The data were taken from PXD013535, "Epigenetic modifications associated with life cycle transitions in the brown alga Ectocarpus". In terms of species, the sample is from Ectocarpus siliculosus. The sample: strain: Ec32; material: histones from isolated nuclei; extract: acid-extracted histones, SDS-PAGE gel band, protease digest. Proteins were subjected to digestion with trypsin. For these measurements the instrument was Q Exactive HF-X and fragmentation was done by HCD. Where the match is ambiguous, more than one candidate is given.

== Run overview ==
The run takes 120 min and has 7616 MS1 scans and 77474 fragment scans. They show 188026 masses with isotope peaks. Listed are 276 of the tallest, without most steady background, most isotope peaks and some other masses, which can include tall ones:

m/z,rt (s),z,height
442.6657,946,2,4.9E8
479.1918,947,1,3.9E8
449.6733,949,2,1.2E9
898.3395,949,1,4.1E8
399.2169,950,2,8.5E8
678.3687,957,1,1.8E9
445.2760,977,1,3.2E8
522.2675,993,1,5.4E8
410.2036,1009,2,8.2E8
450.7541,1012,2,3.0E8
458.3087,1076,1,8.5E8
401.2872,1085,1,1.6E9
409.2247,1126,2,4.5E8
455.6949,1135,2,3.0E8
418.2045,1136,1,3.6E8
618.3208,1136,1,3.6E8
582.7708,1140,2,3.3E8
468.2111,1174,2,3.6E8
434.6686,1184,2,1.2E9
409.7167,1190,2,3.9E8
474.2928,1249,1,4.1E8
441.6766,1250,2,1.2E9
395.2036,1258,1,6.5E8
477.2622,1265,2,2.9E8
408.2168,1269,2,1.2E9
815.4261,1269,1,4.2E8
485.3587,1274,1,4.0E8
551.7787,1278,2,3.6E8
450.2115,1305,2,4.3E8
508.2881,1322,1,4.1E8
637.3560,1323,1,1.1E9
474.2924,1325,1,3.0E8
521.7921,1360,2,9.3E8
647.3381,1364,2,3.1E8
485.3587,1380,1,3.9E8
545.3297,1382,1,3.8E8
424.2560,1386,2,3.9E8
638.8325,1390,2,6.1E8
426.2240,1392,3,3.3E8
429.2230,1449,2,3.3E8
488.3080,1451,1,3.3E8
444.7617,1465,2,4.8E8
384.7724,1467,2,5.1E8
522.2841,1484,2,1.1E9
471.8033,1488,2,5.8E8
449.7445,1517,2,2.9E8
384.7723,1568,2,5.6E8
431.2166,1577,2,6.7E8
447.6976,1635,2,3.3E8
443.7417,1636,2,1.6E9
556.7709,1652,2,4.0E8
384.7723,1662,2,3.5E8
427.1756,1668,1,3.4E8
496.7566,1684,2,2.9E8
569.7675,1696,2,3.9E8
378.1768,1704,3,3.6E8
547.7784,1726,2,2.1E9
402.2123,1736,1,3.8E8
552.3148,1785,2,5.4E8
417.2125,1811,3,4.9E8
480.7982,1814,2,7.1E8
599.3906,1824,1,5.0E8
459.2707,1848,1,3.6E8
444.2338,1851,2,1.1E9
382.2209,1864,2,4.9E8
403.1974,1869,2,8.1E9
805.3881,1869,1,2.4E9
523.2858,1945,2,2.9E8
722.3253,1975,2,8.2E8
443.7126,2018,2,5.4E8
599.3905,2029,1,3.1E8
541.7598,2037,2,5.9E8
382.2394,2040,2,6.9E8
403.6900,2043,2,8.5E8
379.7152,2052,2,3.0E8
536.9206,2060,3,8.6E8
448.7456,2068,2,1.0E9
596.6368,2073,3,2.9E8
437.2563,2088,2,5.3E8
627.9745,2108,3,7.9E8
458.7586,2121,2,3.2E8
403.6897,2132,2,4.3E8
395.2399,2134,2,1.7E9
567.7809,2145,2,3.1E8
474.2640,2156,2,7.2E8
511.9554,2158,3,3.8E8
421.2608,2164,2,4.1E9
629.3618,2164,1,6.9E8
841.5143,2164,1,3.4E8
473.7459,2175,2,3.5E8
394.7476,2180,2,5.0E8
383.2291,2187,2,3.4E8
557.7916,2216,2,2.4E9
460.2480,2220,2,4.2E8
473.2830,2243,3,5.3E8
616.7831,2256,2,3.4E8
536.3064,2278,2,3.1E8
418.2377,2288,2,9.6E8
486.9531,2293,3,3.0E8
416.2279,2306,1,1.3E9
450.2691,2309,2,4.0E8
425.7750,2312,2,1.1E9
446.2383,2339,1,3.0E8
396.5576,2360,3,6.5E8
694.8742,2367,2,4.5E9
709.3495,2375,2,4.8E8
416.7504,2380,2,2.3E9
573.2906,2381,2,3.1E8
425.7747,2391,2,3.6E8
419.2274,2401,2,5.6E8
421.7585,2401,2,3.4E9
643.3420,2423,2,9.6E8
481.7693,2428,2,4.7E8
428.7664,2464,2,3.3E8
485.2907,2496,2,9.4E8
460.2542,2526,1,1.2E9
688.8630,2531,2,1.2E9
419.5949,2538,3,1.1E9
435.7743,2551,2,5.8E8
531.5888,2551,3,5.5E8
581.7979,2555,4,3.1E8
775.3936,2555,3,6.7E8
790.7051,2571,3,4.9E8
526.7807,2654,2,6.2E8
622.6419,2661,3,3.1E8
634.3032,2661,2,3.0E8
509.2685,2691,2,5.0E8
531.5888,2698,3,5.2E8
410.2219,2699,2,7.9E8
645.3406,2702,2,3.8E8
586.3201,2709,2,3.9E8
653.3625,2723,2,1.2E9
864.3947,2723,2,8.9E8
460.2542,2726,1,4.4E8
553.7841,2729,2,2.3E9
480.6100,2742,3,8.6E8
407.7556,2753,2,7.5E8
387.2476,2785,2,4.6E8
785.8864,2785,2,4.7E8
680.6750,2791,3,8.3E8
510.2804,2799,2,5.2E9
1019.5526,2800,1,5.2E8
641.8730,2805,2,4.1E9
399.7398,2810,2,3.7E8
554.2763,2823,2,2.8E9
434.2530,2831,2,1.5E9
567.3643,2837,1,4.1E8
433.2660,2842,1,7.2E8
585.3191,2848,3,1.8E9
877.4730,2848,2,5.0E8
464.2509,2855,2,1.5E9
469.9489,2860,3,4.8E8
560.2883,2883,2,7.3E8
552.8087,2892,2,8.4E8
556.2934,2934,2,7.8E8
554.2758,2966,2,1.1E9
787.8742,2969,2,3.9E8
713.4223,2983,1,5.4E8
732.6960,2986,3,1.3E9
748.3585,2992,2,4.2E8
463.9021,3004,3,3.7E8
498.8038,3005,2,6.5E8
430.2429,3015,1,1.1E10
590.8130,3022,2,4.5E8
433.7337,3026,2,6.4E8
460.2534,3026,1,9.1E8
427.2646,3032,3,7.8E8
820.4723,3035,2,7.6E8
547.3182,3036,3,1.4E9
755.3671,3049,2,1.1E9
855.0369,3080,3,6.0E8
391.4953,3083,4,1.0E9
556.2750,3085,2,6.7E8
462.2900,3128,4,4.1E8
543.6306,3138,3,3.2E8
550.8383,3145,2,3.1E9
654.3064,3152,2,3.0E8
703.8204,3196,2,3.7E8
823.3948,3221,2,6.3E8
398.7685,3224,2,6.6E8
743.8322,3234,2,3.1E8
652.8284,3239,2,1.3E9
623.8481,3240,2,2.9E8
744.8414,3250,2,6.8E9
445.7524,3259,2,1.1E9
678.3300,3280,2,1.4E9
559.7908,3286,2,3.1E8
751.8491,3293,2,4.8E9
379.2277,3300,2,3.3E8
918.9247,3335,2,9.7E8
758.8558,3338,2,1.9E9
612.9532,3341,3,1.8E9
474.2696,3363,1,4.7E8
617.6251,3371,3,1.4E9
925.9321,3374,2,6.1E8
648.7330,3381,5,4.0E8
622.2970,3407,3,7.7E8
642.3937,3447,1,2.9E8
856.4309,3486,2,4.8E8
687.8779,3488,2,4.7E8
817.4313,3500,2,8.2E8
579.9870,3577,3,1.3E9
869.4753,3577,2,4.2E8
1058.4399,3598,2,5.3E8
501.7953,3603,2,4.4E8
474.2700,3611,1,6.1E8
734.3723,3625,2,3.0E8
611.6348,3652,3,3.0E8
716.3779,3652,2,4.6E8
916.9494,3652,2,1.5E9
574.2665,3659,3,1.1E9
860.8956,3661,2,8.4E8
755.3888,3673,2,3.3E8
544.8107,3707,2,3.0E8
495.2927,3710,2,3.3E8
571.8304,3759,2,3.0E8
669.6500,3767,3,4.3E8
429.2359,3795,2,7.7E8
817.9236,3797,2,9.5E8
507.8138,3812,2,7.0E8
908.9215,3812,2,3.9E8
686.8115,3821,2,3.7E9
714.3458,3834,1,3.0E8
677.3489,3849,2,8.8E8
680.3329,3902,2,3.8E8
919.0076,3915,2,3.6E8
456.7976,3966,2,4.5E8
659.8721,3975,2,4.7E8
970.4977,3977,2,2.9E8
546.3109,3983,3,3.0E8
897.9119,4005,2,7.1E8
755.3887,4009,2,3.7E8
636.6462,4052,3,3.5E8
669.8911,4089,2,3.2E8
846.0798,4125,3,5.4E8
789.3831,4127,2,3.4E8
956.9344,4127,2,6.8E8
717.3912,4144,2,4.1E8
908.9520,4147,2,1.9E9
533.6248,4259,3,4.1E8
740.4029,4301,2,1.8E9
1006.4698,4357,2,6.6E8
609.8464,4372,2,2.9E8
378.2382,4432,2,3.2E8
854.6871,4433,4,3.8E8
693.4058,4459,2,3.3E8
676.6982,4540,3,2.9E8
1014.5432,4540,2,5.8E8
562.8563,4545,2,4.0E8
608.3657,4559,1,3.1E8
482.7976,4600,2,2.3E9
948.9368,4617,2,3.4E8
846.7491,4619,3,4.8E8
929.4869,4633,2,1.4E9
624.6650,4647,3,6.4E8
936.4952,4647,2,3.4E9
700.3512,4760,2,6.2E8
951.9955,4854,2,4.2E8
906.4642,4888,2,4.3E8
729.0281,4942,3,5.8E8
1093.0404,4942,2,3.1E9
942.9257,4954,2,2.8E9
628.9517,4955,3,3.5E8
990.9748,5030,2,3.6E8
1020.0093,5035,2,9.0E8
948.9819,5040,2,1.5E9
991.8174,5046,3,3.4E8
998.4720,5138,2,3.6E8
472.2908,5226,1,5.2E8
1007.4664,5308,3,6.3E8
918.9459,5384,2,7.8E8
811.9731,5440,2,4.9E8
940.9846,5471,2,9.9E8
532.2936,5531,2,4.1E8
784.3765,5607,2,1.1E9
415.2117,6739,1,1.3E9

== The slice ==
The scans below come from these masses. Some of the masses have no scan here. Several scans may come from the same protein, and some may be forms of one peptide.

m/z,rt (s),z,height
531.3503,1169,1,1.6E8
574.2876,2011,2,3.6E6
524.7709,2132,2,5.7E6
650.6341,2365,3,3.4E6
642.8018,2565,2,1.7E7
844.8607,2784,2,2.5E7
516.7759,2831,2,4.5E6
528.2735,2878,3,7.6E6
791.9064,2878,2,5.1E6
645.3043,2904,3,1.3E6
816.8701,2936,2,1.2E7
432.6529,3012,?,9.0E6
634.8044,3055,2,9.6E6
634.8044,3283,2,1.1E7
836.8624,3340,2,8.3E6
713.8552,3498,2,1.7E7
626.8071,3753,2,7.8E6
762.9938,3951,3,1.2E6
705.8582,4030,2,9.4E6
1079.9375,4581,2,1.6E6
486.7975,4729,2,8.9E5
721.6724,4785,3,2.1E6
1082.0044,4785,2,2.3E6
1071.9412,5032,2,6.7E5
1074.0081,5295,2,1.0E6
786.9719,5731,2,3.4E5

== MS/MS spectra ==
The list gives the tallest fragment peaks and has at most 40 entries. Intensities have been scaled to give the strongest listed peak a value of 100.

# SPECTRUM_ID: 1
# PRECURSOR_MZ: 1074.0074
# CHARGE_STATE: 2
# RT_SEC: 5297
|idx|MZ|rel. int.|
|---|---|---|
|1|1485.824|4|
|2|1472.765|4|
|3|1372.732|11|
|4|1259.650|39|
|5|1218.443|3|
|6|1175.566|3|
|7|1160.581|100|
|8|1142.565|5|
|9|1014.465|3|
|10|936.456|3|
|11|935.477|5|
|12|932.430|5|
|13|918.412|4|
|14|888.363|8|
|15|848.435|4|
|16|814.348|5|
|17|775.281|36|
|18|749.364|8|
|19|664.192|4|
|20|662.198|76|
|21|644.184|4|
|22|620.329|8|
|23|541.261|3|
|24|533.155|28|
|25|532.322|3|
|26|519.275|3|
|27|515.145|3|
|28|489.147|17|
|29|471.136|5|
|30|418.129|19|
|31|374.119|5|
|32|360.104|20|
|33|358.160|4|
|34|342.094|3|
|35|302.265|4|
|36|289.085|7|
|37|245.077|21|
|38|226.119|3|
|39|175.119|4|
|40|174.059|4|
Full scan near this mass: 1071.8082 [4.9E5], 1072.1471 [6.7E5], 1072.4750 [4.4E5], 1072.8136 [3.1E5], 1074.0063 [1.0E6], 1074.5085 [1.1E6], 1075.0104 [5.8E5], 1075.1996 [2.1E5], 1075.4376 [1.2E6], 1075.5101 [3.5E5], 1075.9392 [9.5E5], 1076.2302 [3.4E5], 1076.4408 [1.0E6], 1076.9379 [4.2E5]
Ion assignments: 519.275 y5 | 620.329 y6 +T | 749.364 y7 +E | 848.435 y8 +V | 935.477 y9 +S | 1160.581 y11 +PQ | 1259.650 y12 +V | 1372.732 y13 +I | 1485.824 y14 +L | 174.059 b1 +[+42.0106]-M | 289.085 b2 +D | 418.129 b3 +E | 533.155 b4 +D | 662.198 b5 +E | 775.281 b6 +L | 888.363 b7 +I | 1142.565 y11-H2O | 515.145 b4-H2O | 644.184 b5-H2O | 226.119 internal PQ | 245.077 internal DE | 342.094 internal DED-H2O | 358.160 internal DEL | 360.104 internal DED | 374.119 internal EDE | 489.147 internal DEDE | 541.261 internal PQSVE
Ranked matches:
1) [+42.0106]-MDEDELIVPQSVETGDTVK, 99%
Source protein: Signal peptidase complex subunit 2 (Spc2, D8LDY7)

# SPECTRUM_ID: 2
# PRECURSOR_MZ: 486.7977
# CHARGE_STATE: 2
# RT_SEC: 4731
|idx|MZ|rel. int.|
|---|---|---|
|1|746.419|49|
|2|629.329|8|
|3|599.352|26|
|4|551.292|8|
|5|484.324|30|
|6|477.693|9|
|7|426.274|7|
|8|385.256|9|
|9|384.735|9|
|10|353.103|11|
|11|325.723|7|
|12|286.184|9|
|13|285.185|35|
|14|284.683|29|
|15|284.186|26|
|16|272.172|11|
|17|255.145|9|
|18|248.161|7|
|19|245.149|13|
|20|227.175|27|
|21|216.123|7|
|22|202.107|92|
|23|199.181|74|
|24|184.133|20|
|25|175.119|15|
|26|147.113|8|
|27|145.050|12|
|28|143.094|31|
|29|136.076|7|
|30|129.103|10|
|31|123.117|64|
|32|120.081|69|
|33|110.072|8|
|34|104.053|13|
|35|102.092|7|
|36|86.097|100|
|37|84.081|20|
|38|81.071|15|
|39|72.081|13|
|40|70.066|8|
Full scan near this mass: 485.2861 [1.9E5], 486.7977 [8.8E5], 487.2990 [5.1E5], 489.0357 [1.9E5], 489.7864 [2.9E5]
Ion assignments: 175.119 y1 +R | 272.172 y2 +P | 385.256 y3 +L | 484.324 y4 +V | 599.352 y5 +D | 746.419 y6 +F | 227.175 b2 +LL | 255.145 y2-NH3 | 199.181 a2 | 70.066 imm P | 72.081 imm V | 86.097 imm L/I | 120.081 imm F
Ranked matches:
1) LLFDVLPR, 99%
Source protein: Ribosomal protein L5 (rpl5, E6ZER4)

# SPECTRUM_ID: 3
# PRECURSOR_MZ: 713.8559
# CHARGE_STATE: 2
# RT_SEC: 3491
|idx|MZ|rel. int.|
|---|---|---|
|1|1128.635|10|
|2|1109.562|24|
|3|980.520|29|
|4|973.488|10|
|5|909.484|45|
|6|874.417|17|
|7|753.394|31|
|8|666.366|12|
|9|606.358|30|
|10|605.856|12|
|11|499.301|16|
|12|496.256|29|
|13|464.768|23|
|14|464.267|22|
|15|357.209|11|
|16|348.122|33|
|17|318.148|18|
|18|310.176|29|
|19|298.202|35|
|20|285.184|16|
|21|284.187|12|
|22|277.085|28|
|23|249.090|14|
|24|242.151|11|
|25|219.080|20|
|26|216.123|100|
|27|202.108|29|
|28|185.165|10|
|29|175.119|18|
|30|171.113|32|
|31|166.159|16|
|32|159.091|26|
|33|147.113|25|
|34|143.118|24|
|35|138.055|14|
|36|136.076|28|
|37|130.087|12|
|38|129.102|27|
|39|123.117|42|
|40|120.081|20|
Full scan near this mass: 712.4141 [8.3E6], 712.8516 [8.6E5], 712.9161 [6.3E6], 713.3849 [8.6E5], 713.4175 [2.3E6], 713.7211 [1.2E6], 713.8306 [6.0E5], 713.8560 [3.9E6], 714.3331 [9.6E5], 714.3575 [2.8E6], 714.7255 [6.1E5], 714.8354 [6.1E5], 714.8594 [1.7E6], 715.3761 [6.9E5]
Ion assignments: 147.113 y1 +K | 310.176 y2 +Y | 496.256 y3 +W | 666.366 y5 +GL | 753.394 y6 +S | 909.484 y8 +GV | 980.520 y9 +A | 1109.562 y10 +E | 171.113 b2 +VA | 318.148 b3 +M[+15.9949] | 129.102 y1-H2O | 130.087 y1-NH3 | 143.118 a2 | 348.122 internal AM[+15.9949]E | 136.076 imm Y | 159.091 imm W
Ranked matches:
1) VAM[+15.9949]EAGVSGLWYK, 99%
Source protein: transketolase (Esi_0002_0327, D7FQF5)

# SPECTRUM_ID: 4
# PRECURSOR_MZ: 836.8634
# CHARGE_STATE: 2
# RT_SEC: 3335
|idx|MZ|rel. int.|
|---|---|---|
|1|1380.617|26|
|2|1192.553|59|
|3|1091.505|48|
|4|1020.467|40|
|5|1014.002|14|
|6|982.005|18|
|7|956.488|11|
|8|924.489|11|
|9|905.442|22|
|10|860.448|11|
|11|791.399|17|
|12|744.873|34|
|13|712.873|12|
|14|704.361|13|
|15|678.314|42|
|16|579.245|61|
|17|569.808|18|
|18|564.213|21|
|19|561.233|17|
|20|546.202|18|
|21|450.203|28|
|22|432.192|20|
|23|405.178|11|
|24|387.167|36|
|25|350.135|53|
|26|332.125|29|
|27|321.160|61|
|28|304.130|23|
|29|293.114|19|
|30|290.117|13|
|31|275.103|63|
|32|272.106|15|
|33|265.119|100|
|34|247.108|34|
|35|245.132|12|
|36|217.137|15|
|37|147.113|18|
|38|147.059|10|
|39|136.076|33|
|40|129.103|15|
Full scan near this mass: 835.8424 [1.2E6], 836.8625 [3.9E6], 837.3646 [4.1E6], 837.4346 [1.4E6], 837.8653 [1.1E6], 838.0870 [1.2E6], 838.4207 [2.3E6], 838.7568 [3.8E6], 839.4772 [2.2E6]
Ion assignments: 147.113 y1 +K | 321.160 y2 +C[+71.0371] | 450.203 y3 +E | 579.245 y4 +E | 678.314 y5 +V | 791.399 y6 +L | 905.442 y7 +N | 1020.467 y8 +D | 1091.505 y9 +A | 1192.553 y10 +T | 1380.617 y12 +GM | 293.114 b2 +EY | 350.135 b3 +G | 129.103 y1-H2O | 304.130 y2-NH3 | 432.192 y3-H2O | 561.233 y4-H2O | 275.103 b2-H2O | 332.125 b3-H2O | 564.213 b5-H2O | 265.119 a2 | 272.106 internal GMT-H2O | 290.117 internal GMT | 136.076 imm Y
Ranked matches:
1) EYGMTADNLVEEC[+71.0371]K, 90%
Source protein: transketolase (Esi_0002_0327, D7FQF5)

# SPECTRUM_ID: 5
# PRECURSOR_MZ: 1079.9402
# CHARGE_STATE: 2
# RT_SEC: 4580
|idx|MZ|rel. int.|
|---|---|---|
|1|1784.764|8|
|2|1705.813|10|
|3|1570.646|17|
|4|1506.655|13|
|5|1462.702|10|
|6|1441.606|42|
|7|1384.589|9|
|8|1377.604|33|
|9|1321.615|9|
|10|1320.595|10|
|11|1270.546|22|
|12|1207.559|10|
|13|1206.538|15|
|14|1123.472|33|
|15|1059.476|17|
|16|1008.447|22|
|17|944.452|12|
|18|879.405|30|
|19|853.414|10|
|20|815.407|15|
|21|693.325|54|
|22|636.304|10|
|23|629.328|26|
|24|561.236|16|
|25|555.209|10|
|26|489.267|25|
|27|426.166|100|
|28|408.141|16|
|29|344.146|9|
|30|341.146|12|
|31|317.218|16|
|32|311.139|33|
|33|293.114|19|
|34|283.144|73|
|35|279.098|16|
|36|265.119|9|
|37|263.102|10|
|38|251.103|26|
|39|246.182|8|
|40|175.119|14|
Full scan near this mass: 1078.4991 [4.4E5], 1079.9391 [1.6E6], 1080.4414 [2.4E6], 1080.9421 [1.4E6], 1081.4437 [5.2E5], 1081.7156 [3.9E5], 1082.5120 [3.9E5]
Ion assignments: 246.182 y2 +VK | 317.218 y3 +A | 489.267 y5 +GD | 636.304 y6 +M[+15.9949] | 693.325 y7 +G | 879.405 y8 +W | 1008.447 y9 +E | 1123.472 y10 +D | 1270.546 y11 +F | 1384.589 y12 +N | 1441.606 y13 +G | 1570.646 y14 +E | 311.139 b2 +YF | 426.166 b3 +D | 629.328 y7-CH4SO | 815.407 y8-CH4SO | 944.452 y9-CH4SO | 1059.476 y10-CH4SO | 1206.538 y11-CH4SO | 1320.595 y12-CH4SO | 1377.604 y13-CH4SO | 1506.655 y14-CH4SO | 283.144 a2 | 251.103 internal DY-CO | 263.102 internal FD | 265.119 internal YE-CO | 279.098 internal DY | 293.114 internal YE | 408.141 internal DYE | 555.209 internal FDYE
Ranked matches:
1) YFDYEGNFDEWGM[+15.9949]GDAVK, 99%
Source protein: Signal peptidase complex subunit 2 (Spc2, D8LDY7)

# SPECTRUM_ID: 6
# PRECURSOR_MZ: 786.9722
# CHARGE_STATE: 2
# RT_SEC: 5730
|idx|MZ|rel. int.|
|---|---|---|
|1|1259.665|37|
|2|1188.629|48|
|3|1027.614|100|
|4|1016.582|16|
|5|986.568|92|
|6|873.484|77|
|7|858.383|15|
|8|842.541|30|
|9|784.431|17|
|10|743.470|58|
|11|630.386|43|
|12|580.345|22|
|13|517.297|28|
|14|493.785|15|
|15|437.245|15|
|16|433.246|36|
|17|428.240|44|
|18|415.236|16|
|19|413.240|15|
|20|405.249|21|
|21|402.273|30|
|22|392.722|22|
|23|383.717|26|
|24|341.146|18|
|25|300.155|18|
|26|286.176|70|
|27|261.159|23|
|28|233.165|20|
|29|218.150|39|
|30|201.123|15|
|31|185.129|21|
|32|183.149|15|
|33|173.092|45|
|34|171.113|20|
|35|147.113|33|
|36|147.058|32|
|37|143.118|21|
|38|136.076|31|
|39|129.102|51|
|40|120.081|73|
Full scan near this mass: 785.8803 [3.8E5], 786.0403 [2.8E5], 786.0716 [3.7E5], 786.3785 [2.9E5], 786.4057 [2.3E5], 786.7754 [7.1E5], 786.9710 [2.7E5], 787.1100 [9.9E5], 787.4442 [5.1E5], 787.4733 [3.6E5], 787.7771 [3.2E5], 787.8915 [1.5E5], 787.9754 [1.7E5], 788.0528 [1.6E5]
Ion assignments: 147.113 y1 +K | 1027.614 y10 | 173.092 b2 +TA | 286.176 b3 +L | 433.246 b4 +F | 129.102 y1-H2O | 415.236 b4-H2O | 405.249 a4 | 580.345 internal PNAIAI | 120.081 imm F
Ranked matches:
1) TALFIPNAIAIITSK, 90%
Source protein: VASt domain-containing protein (Esi_0144_0011, D7FKF6)

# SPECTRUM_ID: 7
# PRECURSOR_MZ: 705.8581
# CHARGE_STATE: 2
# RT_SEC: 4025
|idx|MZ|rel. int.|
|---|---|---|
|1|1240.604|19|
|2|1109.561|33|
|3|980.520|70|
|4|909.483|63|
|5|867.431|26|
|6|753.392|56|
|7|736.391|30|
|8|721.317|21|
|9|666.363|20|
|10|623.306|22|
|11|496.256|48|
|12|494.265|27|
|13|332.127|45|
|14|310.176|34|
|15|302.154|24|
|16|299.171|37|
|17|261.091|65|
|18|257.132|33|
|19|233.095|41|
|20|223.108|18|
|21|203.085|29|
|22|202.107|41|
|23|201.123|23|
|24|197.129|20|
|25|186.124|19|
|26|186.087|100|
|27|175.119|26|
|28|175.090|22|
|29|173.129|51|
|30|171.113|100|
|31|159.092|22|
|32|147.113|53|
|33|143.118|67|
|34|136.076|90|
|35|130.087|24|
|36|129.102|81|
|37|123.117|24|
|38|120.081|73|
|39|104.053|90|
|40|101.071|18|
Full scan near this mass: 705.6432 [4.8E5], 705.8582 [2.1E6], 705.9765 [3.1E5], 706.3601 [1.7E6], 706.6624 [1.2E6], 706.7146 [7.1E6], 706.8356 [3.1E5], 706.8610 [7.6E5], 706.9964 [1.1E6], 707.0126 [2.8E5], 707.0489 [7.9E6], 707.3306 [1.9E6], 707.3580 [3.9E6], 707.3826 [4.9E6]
Relative to scan 3, this peptide measures about 16.00 Da lighter. Recurring here: that scan's y1, y2, y3, y5, y6, y8, y9 and y10. Moved by the same mass: that scan's b3 to 302.154.
Ion assignments: 147.113 y1 +K | 310.176 y2 +Y | 496.256 y3 +W | 666.363 y5 +GL | 753.392 y6 +S | 909.483 y8 +GV | 980.520 y9 +A | 1109.561 y10 +E | 1240.604 y11 +M | 171.113 b2 +VA | 302.154 b3 +M | 129.102 y1-H2O | 130.087 y1-NH3 | 143.118 a2 | 175.090 internal AM-CO | 203.085 internal AM | 233.095 internal ME-CO | 261.091 internal ME | 332.127 internal AME | 104.053 imm M | 136.076 imm Y | 159.092 imm W
Ranked matches:
1) VAMEAGVSGLWYK, 99%
Source protein: transketolase (Esi_0002_0327, D7FQF5)

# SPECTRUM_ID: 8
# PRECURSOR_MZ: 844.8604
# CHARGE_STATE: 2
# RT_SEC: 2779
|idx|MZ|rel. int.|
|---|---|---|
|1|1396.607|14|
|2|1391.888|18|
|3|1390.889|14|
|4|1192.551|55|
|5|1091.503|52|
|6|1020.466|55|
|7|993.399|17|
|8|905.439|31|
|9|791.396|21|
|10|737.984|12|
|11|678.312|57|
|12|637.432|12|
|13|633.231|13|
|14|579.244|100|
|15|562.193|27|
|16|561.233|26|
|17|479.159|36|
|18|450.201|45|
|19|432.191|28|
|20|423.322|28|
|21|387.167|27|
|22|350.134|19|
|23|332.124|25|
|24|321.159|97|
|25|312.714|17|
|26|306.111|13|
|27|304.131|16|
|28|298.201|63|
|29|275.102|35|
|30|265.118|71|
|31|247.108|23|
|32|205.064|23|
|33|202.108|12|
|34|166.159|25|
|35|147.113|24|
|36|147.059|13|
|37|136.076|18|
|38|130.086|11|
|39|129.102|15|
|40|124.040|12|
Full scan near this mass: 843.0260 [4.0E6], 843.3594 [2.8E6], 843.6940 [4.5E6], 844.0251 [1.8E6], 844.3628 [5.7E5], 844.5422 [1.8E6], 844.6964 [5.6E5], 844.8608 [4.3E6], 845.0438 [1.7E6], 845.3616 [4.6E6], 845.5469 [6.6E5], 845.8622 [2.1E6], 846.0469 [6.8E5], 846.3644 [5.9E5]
Against scan 4, the neutral mass is about 15.99 Da heavier. Recurring here: that scan's y3, y4, y5, y6, y7, y8, y9 and y10. Moved by the same mass: that scan's y12 to 1396.607.
Ion assignments: 147.113 y1 +K | 321.159 y2 +C[+71.0371] | 450.201 y3 +E | 579.244 y4 +E | 678.312 y5 +V | 791.396 y6 +L | 905.439 y7 +N | 1020.466 y8 +D | 1091.503 y9 +A | 1192.551 y10 +T | 1396.607 y12 +GM[+15.9949] | 350.134 b3 +EYG | 129.102 y1-H2O | 130.086 y1-NH3 | 304.131 y2-NH3 | 432.191 y3-H2O | 561.233 y4-H2O | 275.102 b2-H2O | 332.124 b3-H2O | 479.159 b4-H2O | 993.399 b9-H2O | 265.118 a2 | 205.064 internal GM[+15.9949] | 306.111 internal GM[+15.9949]T | 136.076 imm Y
Ranked matches:
1) EYGM[+15.9949]TADNLVEEC[+71.0371]K, 90%
Source protein: transketolase (Esi_0002_0327, D7FQF5)

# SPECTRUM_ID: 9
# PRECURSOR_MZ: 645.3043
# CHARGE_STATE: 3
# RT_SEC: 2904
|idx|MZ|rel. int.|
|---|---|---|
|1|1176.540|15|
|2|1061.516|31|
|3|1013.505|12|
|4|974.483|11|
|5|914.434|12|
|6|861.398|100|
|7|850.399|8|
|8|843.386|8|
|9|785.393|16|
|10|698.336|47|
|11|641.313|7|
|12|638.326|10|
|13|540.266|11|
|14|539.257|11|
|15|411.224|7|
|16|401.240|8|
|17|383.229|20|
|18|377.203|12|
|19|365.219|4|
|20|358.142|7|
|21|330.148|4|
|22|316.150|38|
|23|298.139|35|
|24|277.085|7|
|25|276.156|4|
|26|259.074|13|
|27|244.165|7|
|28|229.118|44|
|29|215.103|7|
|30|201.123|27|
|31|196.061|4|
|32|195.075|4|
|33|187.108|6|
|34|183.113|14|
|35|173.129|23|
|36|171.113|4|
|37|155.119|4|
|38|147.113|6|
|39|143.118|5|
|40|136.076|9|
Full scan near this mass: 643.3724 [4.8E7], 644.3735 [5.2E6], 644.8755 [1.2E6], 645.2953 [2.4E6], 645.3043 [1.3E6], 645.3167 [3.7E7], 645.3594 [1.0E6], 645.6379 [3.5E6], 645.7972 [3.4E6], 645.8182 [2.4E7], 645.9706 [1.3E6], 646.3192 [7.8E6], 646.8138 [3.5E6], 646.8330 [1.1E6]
Ion assignments: 147.113 y1 +K | 171.113 b2 +AV | 201.123 y2-NH3 | 143.118 a2 | 136.076 imm Y
Ranked matches:
1) AVLEMGYEEDHTLNNAK, 60%
Source protein: Signal peptidase complex subunit 2 (Spc2, D8LDY7), if the peptide is right
Probably co-isolated: LDSIYGTYTEK (2+, m/z 645.32): 229.118 b2 | 276.156 y2 | 316.150 b3 | 377.203 y3 | 540.266 y4 | 641.313 y5 | 698.336 y6 | 861.398 y7 | 974.483 y8 | 1061.516 y9 | 1176.540 y10

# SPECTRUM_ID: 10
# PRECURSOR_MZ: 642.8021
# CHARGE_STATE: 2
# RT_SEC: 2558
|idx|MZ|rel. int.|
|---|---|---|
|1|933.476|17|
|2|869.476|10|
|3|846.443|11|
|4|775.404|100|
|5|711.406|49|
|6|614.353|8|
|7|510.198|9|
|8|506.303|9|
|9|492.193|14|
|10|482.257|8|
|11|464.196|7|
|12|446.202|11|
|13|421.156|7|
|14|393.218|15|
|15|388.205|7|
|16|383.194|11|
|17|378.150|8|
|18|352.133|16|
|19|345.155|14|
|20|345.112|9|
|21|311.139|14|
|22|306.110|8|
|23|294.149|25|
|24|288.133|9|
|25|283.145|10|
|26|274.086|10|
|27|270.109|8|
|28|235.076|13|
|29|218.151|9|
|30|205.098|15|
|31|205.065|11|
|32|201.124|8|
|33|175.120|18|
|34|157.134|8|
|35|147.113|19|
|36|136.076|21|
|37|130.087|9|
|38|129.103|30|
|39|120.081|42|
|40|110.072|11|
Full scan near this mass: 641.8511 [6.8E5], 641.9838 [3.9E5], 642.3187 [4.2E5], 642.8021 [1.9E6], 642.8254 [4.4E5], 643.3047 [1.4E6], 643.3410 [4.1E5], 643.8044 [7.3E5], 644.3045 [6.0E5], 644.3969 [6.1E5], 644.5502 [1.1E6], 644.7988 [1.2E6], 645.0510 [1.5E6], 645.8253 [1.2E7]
Ion assignments: 147.113 y1 +K | 294.149 y2 +M[+15.9949] | 393.218 y3 +V | 506.303 y4 +I | 775.404 y7 +PGD | 388.205 y7++ | 846.443 y8 +A | 933.476 y9 +S | 205.098 b2 +FG | 352.133 b3 +M[+15.9949] | 510.198 b5 +SA | 129.103 y1-H2O | 130.087 y1-NH3 | 614.353 y6-CH4SO | 711.406 y7-CH4SO | 869.476 y9-CH4SO | 288.133 b3-CH4SO | 421.156 b4-H2O | 446.202 b5-CH4SO | 492.193 b5-H2O | 205.065 internal GM[+15.9949] | 235.076 internal M[+15.9949]S | 270.109 internal PGD | 383.194 internal PGDI | 120.081 imm F
Ranked matches:
1) FGM[+15.9949]SAPGDIVM[+15.9949]K, 99%
Source protein: transketolase (Esi_0002_0327, D7FQF5)

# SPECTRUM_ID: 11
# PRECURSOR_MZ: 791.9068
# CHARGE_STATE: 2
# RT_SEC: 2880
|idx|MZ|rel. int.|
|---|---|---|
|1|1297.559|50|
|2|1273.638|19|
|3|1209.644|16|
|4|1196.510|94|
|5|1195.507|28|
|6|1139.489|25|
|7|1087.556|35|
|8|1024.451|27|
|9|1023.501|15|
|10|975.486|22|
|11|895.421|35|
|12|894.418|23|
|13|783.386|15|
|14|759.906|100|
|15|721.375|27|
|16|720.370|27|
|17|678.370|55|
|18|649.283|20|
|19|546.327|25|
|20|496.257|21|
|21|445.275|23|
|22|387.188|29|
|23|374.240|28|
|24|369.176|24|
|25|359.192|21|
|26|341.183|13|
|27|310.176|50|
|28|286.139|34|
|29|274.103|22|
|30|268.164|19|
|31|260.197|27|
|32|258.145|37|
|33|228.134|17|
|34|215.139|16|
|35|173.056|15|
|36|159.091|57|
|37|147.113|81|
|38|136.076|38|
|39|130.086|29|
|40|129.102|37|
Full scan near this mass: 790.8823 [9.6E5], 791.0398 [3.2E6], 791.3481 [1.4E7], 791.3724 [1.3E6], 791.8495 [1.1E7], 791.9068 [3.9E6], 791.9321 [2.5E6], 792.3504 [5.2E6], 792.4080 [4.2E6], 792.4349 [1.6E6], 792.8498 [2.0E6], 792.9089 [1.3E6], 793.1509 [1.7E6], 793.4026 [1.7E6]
Relative to scan 3, the neutral mass is about 156.10 Da heavier. Recurring here: that scan's y1, y2 and y3.
Ion assignments: 147.113 y1 +K | 310.176 y2 +Y | 496.257 y3 +W | 1087.556 b11 | 1273.638 b12 +W | 129.102 y1-H2O | 130.086 y1-NH3 | 1209.644 b12-CH4SO | 759.906 prec-CH4SO++ | 783.386 prec-NH3++ | 228.134 internal AGV | 258.145 internal SGL | 136.076 imm Y | 159.091 imm W
Ranked matches:
1) RVAM[+15.9949]EAGVSGLWYK, 60%
Source protein: transketolase (Esi_0002_0327, D7FQF5), if the peptide is right

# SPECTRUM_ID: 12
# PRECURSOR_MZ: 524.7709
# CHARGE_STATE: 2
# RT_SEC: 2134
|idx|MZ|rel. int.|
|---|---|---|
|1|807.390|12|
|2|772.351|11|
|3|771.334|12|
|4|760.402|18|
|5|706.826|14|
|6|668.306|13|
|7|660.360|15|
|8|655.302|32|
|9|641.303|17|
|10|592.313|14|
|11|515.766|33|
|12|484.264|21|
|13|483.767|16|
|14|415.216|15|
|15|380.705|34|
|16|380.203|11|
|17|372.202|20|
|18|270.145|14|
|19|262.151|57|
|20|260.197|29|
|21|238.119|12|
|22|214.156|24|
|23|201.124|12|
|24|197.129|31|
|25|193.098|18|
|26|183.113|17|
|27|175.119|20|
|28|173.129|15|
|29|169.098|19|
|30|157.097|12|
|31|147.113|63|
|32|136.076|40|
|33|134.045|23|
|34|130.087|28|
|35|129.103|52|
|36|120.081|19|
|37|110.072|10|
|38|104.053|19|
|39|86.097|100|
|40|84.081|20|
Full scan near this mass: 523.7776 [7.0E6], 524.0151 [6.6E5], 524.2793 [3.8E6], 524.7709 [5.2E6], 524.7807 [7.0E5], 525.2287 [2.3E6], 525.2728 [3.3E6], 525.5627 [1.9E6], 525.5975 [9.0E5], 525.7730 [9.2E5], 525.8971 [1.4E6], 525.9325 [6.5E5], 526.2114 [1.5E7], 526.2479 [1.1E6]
Ion assignments: 147.113 y1 +K | 260.197 y2 +I | 660.360 y6 | 807.390 y7 +M[+15.9949] | 129.103 y1-H2O | 130.087 y1-NH3 | 771.334 b7-H2O | 214.156 a2 | 515.766 prec-H2O++ | 84.081 imm K-NH3 | 86.097 imm L/I | 104.053 imm M
Ranked matches:
1) QIM[+15.9949]DDAVIK, 99%
Source protein: Signal peptidase complex subunit 2 (Spc2, D8LDY7)

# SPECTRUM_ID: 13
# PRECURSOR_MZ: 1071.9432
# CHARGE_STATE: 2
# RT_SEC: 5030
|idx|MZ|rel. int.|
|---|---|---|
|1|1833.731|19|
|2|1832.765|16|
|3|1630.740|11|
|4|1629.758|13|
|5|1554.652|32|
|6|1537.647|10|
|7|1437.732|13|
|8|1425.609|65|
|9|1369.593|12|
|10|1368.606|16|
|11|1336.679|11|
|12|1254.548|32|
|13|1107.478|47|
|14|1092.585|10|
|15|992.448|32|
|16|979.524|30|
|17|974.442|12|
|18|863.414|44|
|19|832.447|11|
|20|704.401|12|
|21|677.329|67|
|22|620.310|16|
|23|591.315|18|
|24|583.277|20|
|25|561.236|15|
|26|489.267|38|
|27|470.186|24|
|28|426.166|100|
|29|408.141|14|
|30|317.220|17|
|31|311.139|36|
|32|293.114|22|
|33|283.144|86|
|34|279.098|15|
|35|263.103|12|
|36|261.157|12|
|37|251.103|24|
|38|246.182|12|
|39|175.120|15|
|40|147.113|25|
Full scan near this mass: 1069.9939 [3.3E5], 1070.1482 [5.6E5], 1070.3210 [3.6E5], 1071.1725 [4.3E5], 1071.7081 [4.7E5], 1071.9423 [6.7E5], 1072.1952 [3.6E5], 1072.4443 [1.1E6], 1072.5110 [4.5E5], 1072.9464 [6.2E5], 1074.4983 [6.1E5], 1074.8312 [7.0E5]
Compared with scan 5, this peptide measures about 15.99 Da lighter. Shared peaks include that scan's b2, b3, y2, y3 and y5. Moved by the same mass: that scan's y6 to 620.310, y7 to 677.329, y8 to 863.414, y9 to 992.448, y10 to 1107.478.
Ion assignments: 147.113 y1 +K | 246.182 y2 +V | 317.220 y3 +A | 489.267 y5 +GD | 620.310 y6 +M | 677.329 y7 +G | 863.414 y8 +W | 992.448 y9 +E | 1107.478 y10 +D | 1254.548 y11 +F | 1425.609 y13 +GN | 1554.652 y14 +E | 311.139 b2 +YF | 426.166 b3 +D | 974.442 y9-H2O | 283.144 a2 | 251.103 internal DY-CO | 263.103 internal FD | 279.098 internal DY | 293.114 internal YE | 408.141 internal DYE
Ranked matches:
1) YFDYEGNFDEWGMGDAVK, 99%
Source protein: Signal peptidase complex subunit 2 (Spc2, D8LDY7)

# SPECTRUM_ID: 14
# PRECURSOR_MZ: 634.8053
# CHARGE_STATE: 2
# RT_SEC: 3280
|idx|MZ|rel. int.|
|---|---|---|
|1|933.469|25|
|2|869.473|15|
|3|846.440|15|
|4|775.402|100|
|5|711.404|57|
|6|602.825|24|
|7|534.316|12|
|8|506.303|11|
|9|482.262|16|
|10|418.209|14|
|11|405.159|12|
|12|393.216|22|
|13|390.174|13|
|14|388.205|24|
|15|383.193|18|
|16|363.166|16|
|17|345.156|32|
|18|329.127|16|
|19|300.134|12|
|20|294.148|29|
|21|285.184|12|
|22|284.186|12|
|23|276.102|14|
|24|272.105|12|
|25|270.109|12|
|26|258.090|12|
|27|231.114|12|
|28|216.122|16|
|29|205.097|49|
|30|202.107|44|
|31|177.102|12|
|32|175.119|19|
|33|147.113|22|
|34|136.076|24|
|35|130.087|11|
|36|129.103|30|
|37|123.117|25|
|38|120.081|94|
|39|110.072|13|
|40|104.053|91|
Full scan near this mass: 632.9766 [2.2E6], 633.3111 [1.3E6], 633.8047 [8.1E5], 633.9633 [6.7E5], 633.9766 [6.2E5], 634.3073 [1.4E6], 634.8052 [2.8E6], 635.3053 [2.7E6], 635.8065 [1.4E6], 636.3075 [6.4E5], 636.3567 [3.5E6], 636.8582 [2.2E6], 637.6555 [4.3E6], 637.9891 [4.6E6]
Against scan 10, this peptide measures about 15.99 Da lighter. Recurring here: scan 10's y1, y2, y3, y4, y7, y7++, y8 and y9.
Ion assignments: 147.113 y1 +K | 294.148 y2 +M[+15.9949] | 393.216 y3 +V | 506.303 y4 +I | 775.402 y7 +PGD | 388.205 y7++ | 846.440 y8 +A | 933.469 y9 +S | 205.097 b2 +FG | 129.103 y1-H2O | 130.087 y1-NH3 | 711.404 y7-CH4SO | 869.473 y9-CH4SO | 405.159 b4-H2O | 177.102 a2 | 258.090 internal GMS-H2O | 270.109 internal PGD | 276.102 internal GMS | 383.193 internal PGDI | 482.262 internal PGDIV | 104.053 imm M | 120.081 imm F
Ranked matches:
1) FGMSAPGDIVM[+15.9949]K, 99%
Source protein: transketolase (Esi_0002_0327, D7FQF5)

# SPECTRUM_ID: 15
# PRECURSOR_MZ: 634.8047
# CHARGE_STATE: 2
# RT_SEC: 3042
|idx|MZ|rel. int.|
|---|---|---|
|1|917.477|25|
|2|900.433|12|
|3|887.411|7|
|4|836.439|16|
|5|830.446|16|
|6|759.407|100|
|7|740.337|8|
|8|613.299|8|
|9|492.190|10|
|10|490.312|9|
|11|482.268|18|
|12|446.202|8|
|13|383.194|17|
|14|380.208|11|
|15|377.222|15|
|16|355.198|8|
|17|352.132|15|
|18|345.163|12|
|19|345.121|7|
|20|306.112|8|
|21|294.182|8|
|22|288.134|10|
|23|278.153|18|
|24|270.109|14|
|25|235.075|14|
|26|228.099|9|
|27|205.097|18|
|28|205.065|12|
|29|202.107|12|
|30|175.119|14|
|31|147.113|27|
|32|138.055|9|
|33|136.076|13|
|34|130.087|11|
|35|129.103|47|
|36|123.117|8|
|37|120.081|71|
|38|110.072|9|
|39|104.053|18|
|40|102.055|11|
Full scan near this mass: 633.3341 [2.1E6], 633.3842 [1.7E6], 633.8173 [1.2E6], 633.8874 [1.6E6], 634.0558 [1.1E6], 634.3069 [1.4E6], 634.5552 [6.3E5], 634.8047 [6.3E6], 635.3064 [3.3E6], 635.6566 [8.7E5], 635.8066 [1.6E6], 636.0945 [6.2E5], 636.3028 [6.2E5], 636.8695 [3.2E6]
Against scan 10, the neutral mass is about 15.99 Da lighter. The peaks in common include scan 10's b2, b3 and y1. Shifted by that mass, divided by the ion's charge: scan 10's y2 to 278.153, y3 to 377.222, y4 to 490.312, y7 to 759.407, y7++ to 380.208.
Ion assignments: 147.113 y1 +K | 278.153 y2 +M | 377.222 y3 +V | 490.312 y4 +I | 759.407 y7 +PGD | 380.208 y7++ | 830.446 y8 +A | 917.477 y9 +S | 205.097 b2 +FG | 352.132 b3 +M[+15.9949] | 129.103 y1-H2O | 130.087 y1-NH3 | 288.134 b3-CH4SO | 446.202 b5-CH4SO | 492.190 b5-H2O | 205.065 internal GM[+15.9949] | 235.075 internal M[+15.9949]S | 270.109 internal PGD | 306.112 internal M[+15.9949]SA | 383.194 internal PGDI | 613.299 internal PGDIVM | 104.053 imm M | 120.081 imm F
Ranked matches:
1) FGM[+15.9949]SAPGDIVMK, 99%
Source protein: transketolase (Esi_0002_0327, D7FQF5)

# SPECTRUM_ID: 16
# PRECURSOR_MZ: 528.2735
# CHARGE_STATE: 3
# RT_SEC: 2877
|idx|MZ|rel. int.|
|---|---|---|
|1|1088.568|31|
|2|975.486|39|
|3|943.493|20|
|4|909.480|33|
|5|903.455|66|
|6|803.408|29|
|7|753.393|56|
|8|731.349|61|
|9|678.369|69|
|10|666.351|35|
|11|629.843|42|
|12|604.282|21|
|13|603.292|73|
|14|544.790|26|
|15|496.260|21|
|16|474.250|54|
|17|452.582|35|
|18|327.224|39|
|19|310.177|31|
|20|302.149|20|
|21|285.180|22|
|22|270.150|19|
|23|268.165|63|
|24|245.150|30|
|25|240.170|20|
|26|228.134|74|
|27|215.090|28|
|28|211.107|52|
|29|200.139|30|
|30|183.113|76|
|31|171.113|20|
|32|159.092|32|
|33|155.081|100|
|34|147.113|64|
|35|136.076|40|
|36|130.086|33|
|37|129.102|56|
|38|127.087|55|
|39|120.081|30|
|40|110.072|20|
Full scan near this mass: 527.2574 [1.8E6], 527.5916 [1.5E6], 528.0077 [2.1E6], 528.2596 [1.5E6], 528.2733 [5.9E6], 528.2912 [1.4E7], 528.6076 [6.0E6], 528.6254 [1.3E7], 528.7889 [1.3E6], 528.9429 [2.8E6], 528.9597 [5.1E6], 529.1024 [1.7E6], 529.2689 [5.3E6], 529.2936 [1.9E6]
Compared with scan 3, the neutral mass is about 156.10 Da heavier. Recurring here: that scan's y1, y2, y3, y6 and y8. Shifted by that mass: scan 3's b3 to 474.250 (b4 here).
Ion assignments: 147.113 y1 +K | 310.177 y2 +Y | 496.260 y3 +W | 753.393 y6 +SGL | 909.480 y8 +GV | 474.250 b4 | 603.292 b5 +E | 302.149 b5++ | 731.349 b7 +AG | 129.102 y1-H2O | 130.086 y1-NH3 | 120.081 b2-NH3++ | 228.134 internal AGV | 136.076 imm Y | 159.092 imm W
Ranked matches:
1) RVAM[+15.9949]EAGVSGLWYK, 99%
Source protein: transketolase (Esi_0002_0327, D7FQF5)

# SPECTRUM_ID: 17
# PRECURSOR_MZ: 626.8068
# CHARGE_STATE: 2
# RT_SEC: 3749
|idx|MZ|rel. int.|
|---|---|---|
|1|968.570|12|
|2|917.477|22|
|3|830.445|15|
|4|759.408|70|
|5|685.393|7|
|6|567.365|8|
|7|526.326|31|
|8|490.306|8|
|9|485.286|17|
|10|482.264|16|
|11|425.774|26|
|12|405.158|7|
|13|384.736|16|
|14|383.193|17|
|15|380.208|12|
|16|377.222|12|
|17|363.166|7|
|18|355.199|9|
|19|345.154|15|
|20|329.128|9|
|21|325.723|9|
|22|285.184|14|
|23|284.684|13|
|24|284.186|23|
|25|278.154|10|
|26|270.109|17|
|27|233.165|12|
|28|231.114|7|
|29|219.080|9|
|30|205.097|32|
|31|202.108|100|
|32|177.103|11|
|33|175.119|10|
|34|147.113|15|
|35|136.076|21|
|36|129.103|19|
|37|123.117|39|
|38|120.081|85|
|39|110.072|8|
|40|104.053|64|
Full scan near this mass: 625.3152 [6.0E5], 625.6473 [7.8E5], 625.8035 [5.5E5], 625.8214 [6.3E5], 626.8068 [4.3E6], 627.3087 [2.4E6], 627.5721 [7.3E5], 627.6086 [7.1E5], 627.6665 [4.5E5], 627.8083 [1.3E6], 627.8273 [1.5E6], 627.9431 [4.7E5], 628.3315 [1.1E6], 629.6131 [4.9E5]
Compared with scan 15, this peptide measures about 16.00 Da lighter. Recurring here: scan 15's y1, y2, y3, y4, y7, y7++, y8 and y9.
Ion assignments: 147.113 y1 +K | 278.154 y2 +M | 377.222 y3 +V | 490.306 y4 +I | 759.408 y7 +PGD | 380.208 y7++ | 830.445 y8 +A | 917.477 y9 +S | 205.097 b2 +FG | 129.103 y1-H2O | 405.158 b4-H2O | 177.103 a2 | 219.080 internal MS | 231.114 internal VM | 270.109 internal PGD | 383.193 internal PGDI | 482.264 internal PGDIV | 104.053 imm M | 120.081 imm F
Ranked matches:
1) FGMSAPGDIVMK, 99%
Source protein: transketolase (Esi_0002_0327, D7FQF5)

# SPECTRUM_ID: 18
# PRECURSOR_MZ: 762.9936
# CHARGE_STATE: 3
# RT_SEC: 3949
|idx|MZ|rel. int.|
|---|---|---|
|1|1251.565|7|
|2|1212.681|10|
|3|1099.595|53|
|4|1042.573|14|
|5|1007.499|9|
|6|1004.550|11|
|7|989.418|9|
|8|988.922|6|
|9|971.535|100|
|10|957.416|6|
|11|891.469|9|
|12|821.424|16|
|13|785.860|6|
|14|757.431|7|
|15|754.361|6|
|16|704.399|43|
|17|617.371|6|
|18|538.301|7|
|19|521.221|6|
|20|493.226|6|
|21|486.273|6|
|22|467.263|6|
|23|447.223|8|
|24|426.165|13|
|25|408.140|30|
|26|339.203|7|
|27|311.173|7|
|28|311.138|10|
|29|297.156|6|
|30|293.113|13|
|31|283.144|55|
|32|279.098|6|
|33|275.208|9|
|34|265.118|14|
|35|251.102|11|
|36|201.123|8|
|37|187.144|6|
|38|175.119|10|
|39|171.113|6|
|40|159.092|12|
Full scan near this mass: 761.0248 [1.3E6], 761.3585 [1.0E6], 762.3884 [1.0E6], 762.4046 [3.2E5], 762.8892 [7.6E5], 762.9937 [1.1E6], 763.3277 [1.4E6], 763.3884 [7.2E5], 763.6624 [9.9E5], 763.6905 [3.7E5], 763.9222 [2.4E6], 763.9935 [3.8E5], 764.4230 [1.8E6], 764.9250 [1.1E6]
Against scan 5, this peptide measures about 128.09 Da heavier. The peaks in common include that scan's b2 and b3. Shifted by that mass: that scan's y5 to 617.371 (y6 here), y7 to 821.424 (y8 here), y8 to 1007.499 (y9 here), y10 to 1251.565 (y11 here).
Ion assignments: 275.208 y2 +KK | 617.371 y6 | 821.424 y8 +GM[+15.9949] | 1007.499 y9 +W | 1251.565 y11 +DE | 988.922 y17++ | 311.138 b2 +YF | 426.165 b3 +D | 283.144 a2 | 408.140 internal DYE | 159.092 imm W | 989.418 y17++ M+1
Ranked matches:
1) YFDYEGNFDEWGM[+15.9949]GDAVKK, 90%
Source protein: Signal peptidase complex subunit 2 (Spc2, D8LDY7)

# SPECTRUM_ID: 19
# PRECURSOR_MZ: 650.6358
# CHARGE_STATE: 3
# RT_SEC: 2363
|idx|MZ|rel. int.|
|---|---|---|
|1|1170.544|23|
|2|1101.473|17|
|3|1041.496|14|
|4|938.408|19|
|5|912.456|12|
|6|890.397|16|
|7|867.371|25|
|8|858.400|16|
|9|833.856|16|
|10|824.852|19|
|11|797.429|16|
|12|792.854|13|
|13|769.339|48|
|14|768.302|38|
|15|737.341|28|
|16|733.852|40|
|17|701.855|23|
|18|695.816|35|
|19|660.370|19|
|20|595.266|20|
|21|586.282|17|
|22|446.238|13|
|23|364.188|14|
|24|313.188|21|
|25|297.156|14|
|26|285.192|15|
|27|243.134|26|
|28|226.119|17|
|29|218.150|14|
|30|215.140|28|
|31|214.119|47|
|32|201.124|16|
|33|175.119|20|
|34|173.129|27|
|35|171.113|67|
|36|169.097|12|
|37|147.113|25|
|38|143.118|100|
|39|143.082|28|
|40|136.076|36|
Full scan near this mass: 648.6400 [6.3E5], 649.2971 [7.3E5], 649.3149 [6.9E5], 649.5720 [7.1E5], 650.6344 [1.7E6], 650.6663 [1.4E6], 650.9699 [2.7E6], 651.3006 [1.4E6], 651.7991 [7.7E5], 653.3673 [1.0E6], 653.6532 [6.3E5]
Ion assignments: 147.113 y1 +K | 218.150 y2 +A | 446.238 y4 +NN | 660.370 y6 +TL | 797.429 y7 +H | 912.456 y8 +D | 1041.496 y9 +E | 1170.544 y10 +E | 695.816 y12++ +GY | 769.339 y13++ +M[+15.9949] | 833.856 y14++ +E | 890.397 y15++ +L | 171.113 b2 +AV | 201.124 y2-NH3 | 737.341 y13-CH4SO++ | 824.852 y14-H2O++ | 858.400 y15-CH4SO++ | 143.118 a2 | 215.140 internal TL | 243.134 internal LE | 136.076 imm Y
Ranked matches:
1) AVLEM[+15.9949]GYEEDHTLNNAK, 99%
Source protein: Signal peptidase complex subunit 2 (Spc2, D8LDY7)

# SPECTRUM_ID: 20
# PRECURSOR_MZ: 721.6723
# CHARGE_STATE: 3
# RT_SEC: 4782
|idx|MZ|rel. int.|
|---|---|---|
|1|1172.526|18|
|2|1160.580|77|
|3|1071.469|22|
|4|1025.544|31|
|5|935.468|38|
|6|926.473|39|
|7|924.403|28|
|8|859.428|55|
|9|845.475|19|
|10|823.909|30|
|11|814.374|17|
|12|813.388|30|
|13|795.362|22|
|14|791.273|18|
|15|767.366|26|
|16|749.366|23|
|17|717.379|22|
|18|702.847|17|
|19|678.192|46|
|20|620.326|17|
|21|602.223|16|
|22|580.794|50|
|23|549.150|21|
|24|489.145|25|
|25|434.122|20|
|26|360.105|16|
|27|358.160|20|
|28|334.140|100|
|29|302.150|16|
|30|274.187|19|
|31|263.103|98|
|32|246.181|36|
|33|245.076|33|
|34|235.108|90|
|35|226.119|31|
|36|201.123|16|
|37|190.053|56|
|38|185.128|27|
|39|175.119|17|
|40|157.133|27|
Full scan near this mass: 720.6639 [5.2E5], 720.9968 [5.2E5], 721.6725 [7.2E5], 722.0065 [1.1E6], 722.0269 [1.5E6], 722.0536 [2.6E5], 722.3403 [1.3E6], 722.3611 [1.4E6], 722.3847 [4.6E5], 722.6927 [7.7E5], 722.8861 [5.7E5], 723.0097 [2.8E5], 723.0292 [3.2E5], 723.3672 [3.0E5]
Compared with scan 1, this peptide measures about 15.99 Da heavier. Shared peaks include scan 1's y6, y7, y9 and y11. Shifted by that mass: that scan's b1 to 190.053, b3 to 434.122, b4 to 549.150, b5 to 678.192, b6 to 791.273.
Ion assignments: 246.181 y2 +VK | 620.326 y6 | 749.366 y7 +E | 935.468 y9 +SV | 1160.580 y11 +PQ | 580.794 y11++ | 190.053 b1 +[+42.0106]-M[+15.9949] | 434.122 b3 +DE | 549.150 b4 +D | 678.192 b5 +E | 791.273 b6 +L | 302.150 y6-NH3++ | 358.160 internal DEL | 360.105 internal DED | 489.145 internal DEDE
Ranked matches:
1) [+42.0106]-M[+15.9949]DEDELIVPQSVETGDTVK, 99%
Source protein: Signal peptidase complex subunit 2 (Spc2, D8LDY7)

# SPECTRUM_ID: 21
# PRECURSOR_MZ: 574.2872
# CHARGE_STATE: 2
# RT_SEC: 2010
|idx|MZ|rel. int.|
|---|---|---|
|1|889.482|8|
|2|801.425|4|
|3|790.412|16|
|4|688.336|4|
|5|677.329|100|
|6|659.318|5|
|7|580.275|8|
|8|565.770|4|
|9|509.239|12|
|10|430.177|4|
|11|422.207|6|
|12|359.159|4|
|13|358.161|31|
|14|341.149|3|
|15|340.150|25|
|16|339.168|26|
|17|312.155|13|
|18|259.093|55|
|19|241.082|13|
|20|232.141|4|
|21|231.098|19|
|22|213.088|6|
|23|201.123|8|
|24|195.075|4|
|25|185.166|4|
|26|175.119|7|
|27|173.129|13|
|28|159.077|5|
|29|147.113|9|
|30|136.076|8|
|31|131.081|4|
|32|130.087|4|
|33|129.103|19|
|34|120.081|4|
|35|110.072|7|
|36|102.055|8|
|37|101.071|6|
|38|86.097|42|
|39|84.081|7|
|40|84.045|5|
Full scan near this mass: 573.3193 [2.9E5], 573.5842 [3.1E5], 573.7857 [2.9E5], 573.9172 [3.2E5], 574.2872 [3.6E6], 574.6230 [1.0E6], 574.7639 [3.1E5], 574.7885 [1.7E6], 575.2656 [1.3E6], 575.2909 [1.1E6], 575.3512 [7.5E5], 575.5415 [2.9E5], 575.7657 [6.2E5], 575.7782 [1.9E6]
Ion assignments: 147.113 y1 +K | 422.207 y3 +C[+71.0371]T | 509.239 y4 +S | 580.275 y5 +A | 677.329 y6 +P | 339.168 y6++ | 790.412 y7 +L | 889.482 y8 +V | 259.093 b2 +EE | 358.161 b3 +V | 129.103 y1-H2O | 130.087 y1-NH3 | 659.318 y6-H2O | 241.082 b2-H2O | 340.150 b3-H2O | 102.055 a1 | 231.098 a2 | 565.770 prec-NH3++ | 131.081 internal AS-CO | 159.077 internal AS | 430.177 internal PASC[+71.0371] | 84.045 imm E-H2O | 84.081 imm K-NH3 | 86.097 imm L/I
Ranked matches:
1) EEVLPASC[+71.0371]TK, 75%
Source protein: transketolase (Esi_0002_0327, D7FQF5), if the peptide is right

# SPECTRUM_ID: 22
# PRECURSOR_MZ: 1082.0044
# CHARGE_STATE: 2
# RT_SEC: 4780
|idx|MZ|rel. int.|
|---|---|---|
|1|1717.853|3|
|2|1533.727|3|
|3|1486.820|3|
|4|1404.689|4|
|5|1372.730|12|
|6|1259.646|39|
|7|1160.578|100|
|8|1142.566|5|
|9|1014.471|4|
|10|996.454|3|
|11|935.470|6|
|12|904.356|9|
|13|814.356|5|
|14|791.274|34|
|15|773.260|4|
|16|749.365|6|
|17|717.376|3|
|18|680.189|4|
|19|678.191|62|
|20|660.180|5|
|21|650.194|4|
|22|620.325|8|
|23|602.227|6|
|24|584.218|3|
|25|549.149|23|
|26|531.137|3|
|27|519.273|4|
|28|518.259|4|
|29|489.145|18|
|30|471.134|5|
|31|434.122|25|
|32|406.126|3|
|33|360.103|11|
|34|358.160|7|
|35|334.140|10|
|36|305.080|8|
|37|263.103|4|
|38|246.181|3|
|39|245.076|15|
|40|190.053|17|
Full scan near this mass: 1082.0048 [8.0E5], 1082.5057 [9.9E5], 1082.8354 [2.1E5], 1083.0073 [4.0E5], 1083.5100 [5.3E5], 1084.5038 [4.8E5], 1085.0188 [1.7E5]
Same neutral mass as scan 20, in a different charge state and at about the same time. Recurring here: that scan's b4, b5, b6, y2, y6, y7, y9 and y11.
Ion assignments: 246.181 y2 +VK | 519.273 y5 +GDT | 620.325 y6 +T | 749.365 y7 +E | 935.470 y9 +SV | 1160.578 y11 +PQ | 1259.646 y12 +V | 1372.730 y13 +I | 190.053 b1 +[+42.0106]-M[+15.9949] | 305.080 b2 +D | 434.122 b3 +E | 549.149 b4 +D | 678.191 b5 +E | 791.274 b6 +L | 904.356 b7 +I | 1142.566 y11-H2O | 531.137 b4-H2O | 660.180 b5-H2O | 773.260 b6-H2O | 406.126 a3 | 650.194 a5 | 245.076 internal DE | 358.160 internal DEL | 360.103 internal DED | 489.145 internal DEDE
Ranked matches:
1) [+42.0106]-M[+15.9949]DEDELIVPQSVETGDTVK, 99%
Source protein: Signal peptidase complex subunit 2 (Spc2, D8LDY7)

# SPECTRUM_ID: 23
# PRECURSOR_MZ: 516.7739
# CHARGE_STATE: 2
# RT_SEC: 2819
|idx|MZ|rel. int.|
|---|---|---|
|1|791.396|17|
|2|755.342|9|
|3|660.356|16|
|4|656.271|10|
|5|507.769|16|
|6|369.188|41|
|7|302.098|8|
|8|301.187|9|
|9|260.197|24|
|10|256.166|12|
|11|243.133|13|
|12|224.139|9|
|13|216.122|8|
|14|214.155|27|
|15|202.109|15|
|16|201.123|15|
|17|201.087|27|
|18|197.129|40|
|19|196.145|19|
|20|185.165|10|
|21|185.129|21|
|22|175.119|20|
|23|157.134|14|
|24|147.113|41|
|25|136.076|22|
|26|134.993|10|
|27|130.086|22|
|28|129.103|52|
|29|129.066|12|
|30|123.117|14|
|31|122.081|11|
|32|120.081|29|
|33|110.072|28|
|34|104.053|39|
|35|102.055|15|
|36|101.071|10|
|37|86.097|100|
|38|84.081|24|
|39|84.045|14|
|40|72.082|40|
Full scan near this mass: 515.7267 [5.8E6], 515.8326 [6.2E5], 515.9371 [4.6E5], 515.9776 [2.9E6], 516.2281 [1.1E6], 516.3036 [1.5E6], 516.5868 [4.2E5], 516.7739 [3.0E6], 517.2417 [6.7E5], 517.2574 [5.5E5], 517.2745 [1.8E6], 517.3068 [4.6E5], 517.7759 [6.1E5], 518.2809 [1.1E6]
Compared with scan 12, the neutral mass is about 15.99 Da lighter. Shared peaks include scan 12's y1, y2 and y6. Shifted by that mass: that scan's y7 to 791.396.
Ion assignments: 147.113 y1 +K | 260.197 y2 +I | 660.356 y6 | 791.396 y7 +M | 129.103 y1-H2O | 130.086 y1-NH3 | 224.139 b2-H2O | 656.271 b6-H2O | 755.342 b7-H2O | 101.071 a1 | 214.155 a2 | 507.769 prec-H2O++ | 302.098 internal DDA | 72.082 imm V | 84.045 imm Q-NH3 | 84.081 imm K-NH3 | 86.097 imm L/I | 104.053 imm M
Ranked matches:
1) QIMDDAVIK, 99%
Source protein: Signal peptidase complex subunit 2 (Spc2, D8LDY7)

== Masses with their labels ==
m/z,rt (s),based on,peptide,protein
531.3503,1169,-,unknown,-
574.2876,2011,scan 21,EEVLPASC[+71.0371]TK (uncertain),"transketolase (D7FQF5), if the peptide is right"
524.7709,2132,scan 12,QIM[+15.9949]DDAVIK,Spc2
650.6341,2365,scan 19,AVLEM[+15.9949]GYEEDHTLNNAK,Spc2
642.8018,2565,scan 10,FGM[+15.9949]SAPGDIVM[+15.9949]K,transketolase (D7FQF5)
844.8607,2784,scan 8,EYGM[+15.9949]TADNLVEEC[+71.0371]K,transketolase (D7FQF5)
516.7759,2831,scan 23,QIMDDAVIK,Spc2
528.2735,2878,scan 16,RVAM[+15.9949]EAGVSGLWYK,transketolase (D7FQF5)
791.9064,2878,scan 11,RVAM[+15.9949]EAGVSGLWYK (uncertain),"transketolase (D7FQF5), if the peptide is right"
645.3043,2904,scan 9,AVLEMGYEEDHTLNNAK (uncertain),"Spc2, if the peptide is right"
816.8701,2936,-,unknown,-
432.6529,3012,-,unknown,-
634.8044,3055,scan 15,FGM[+15.9949]SAPGDIVMK,transketolase (D7FQF5)
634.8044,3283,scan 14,FGMSAPGDIVM[+15.9949]K,transketolase (D7FQF5)
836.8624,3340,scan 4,EYGMTADNLVEEC[+71.0371]K,transketolase (D7FQF5)
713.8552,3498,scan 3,VAM[+15.9949]EAGVSGLWYK,transketolase (D7FQF5)
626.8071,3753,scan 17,FGMSAPGDIVMK,transketolase (D7FQF5)
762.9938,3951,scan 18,YFDYEGNFDEWGM[+15.9949]GDAVKK,Spc2
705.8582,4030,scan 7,VAMEAGVSGLWYK,transketolase (D7FQF5)
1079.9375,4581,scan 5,YFDYEGNFDEWGM[+15.9949]GDAVK,Spc2
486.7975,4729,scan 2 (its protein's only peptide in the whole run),LLFDVLPR,rpl5 (rests on one peptide)
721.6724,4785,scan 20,[+42.0106]-M[+15.9949]DEDELIVPQSVETGDTVK,Spc2
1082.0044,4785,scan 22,[+42.0106]-M[+15.9949]DEDELIVPQSVETGDTVK,Spc2
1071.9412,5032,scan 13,YFDYEGNFDEWGMGDAVK,Spc2
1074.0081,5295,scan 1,[+42.0106]-MDEDELIVPQSVETGDTVK,Spc2
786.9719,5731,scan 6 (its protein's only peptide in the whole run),TALFIPNAIAIITSK,VASt domain-containing protein (D7FKF6) (rests on one peptide)

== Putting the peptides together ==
- Scans 1, 5, 12, 13, 18, 19, 20, 22 and 23: 5 peptides of Signal peptidase complex subunit 2 (Spc2, D8LDY7). These scans cover residues 1-19, 22-47 and 152-170 of its 197 residues. Scan 9 may belong here too.
- Scans 3, 4, 7, 8, 10, 14, 15, 16 and 17: 4 peptides of transketolase (Esi_0002_0327, D7FQF5). These scans cover residues 674-687 and 701-726 of its 729 residues. Scans 11 and 21 may belong here too.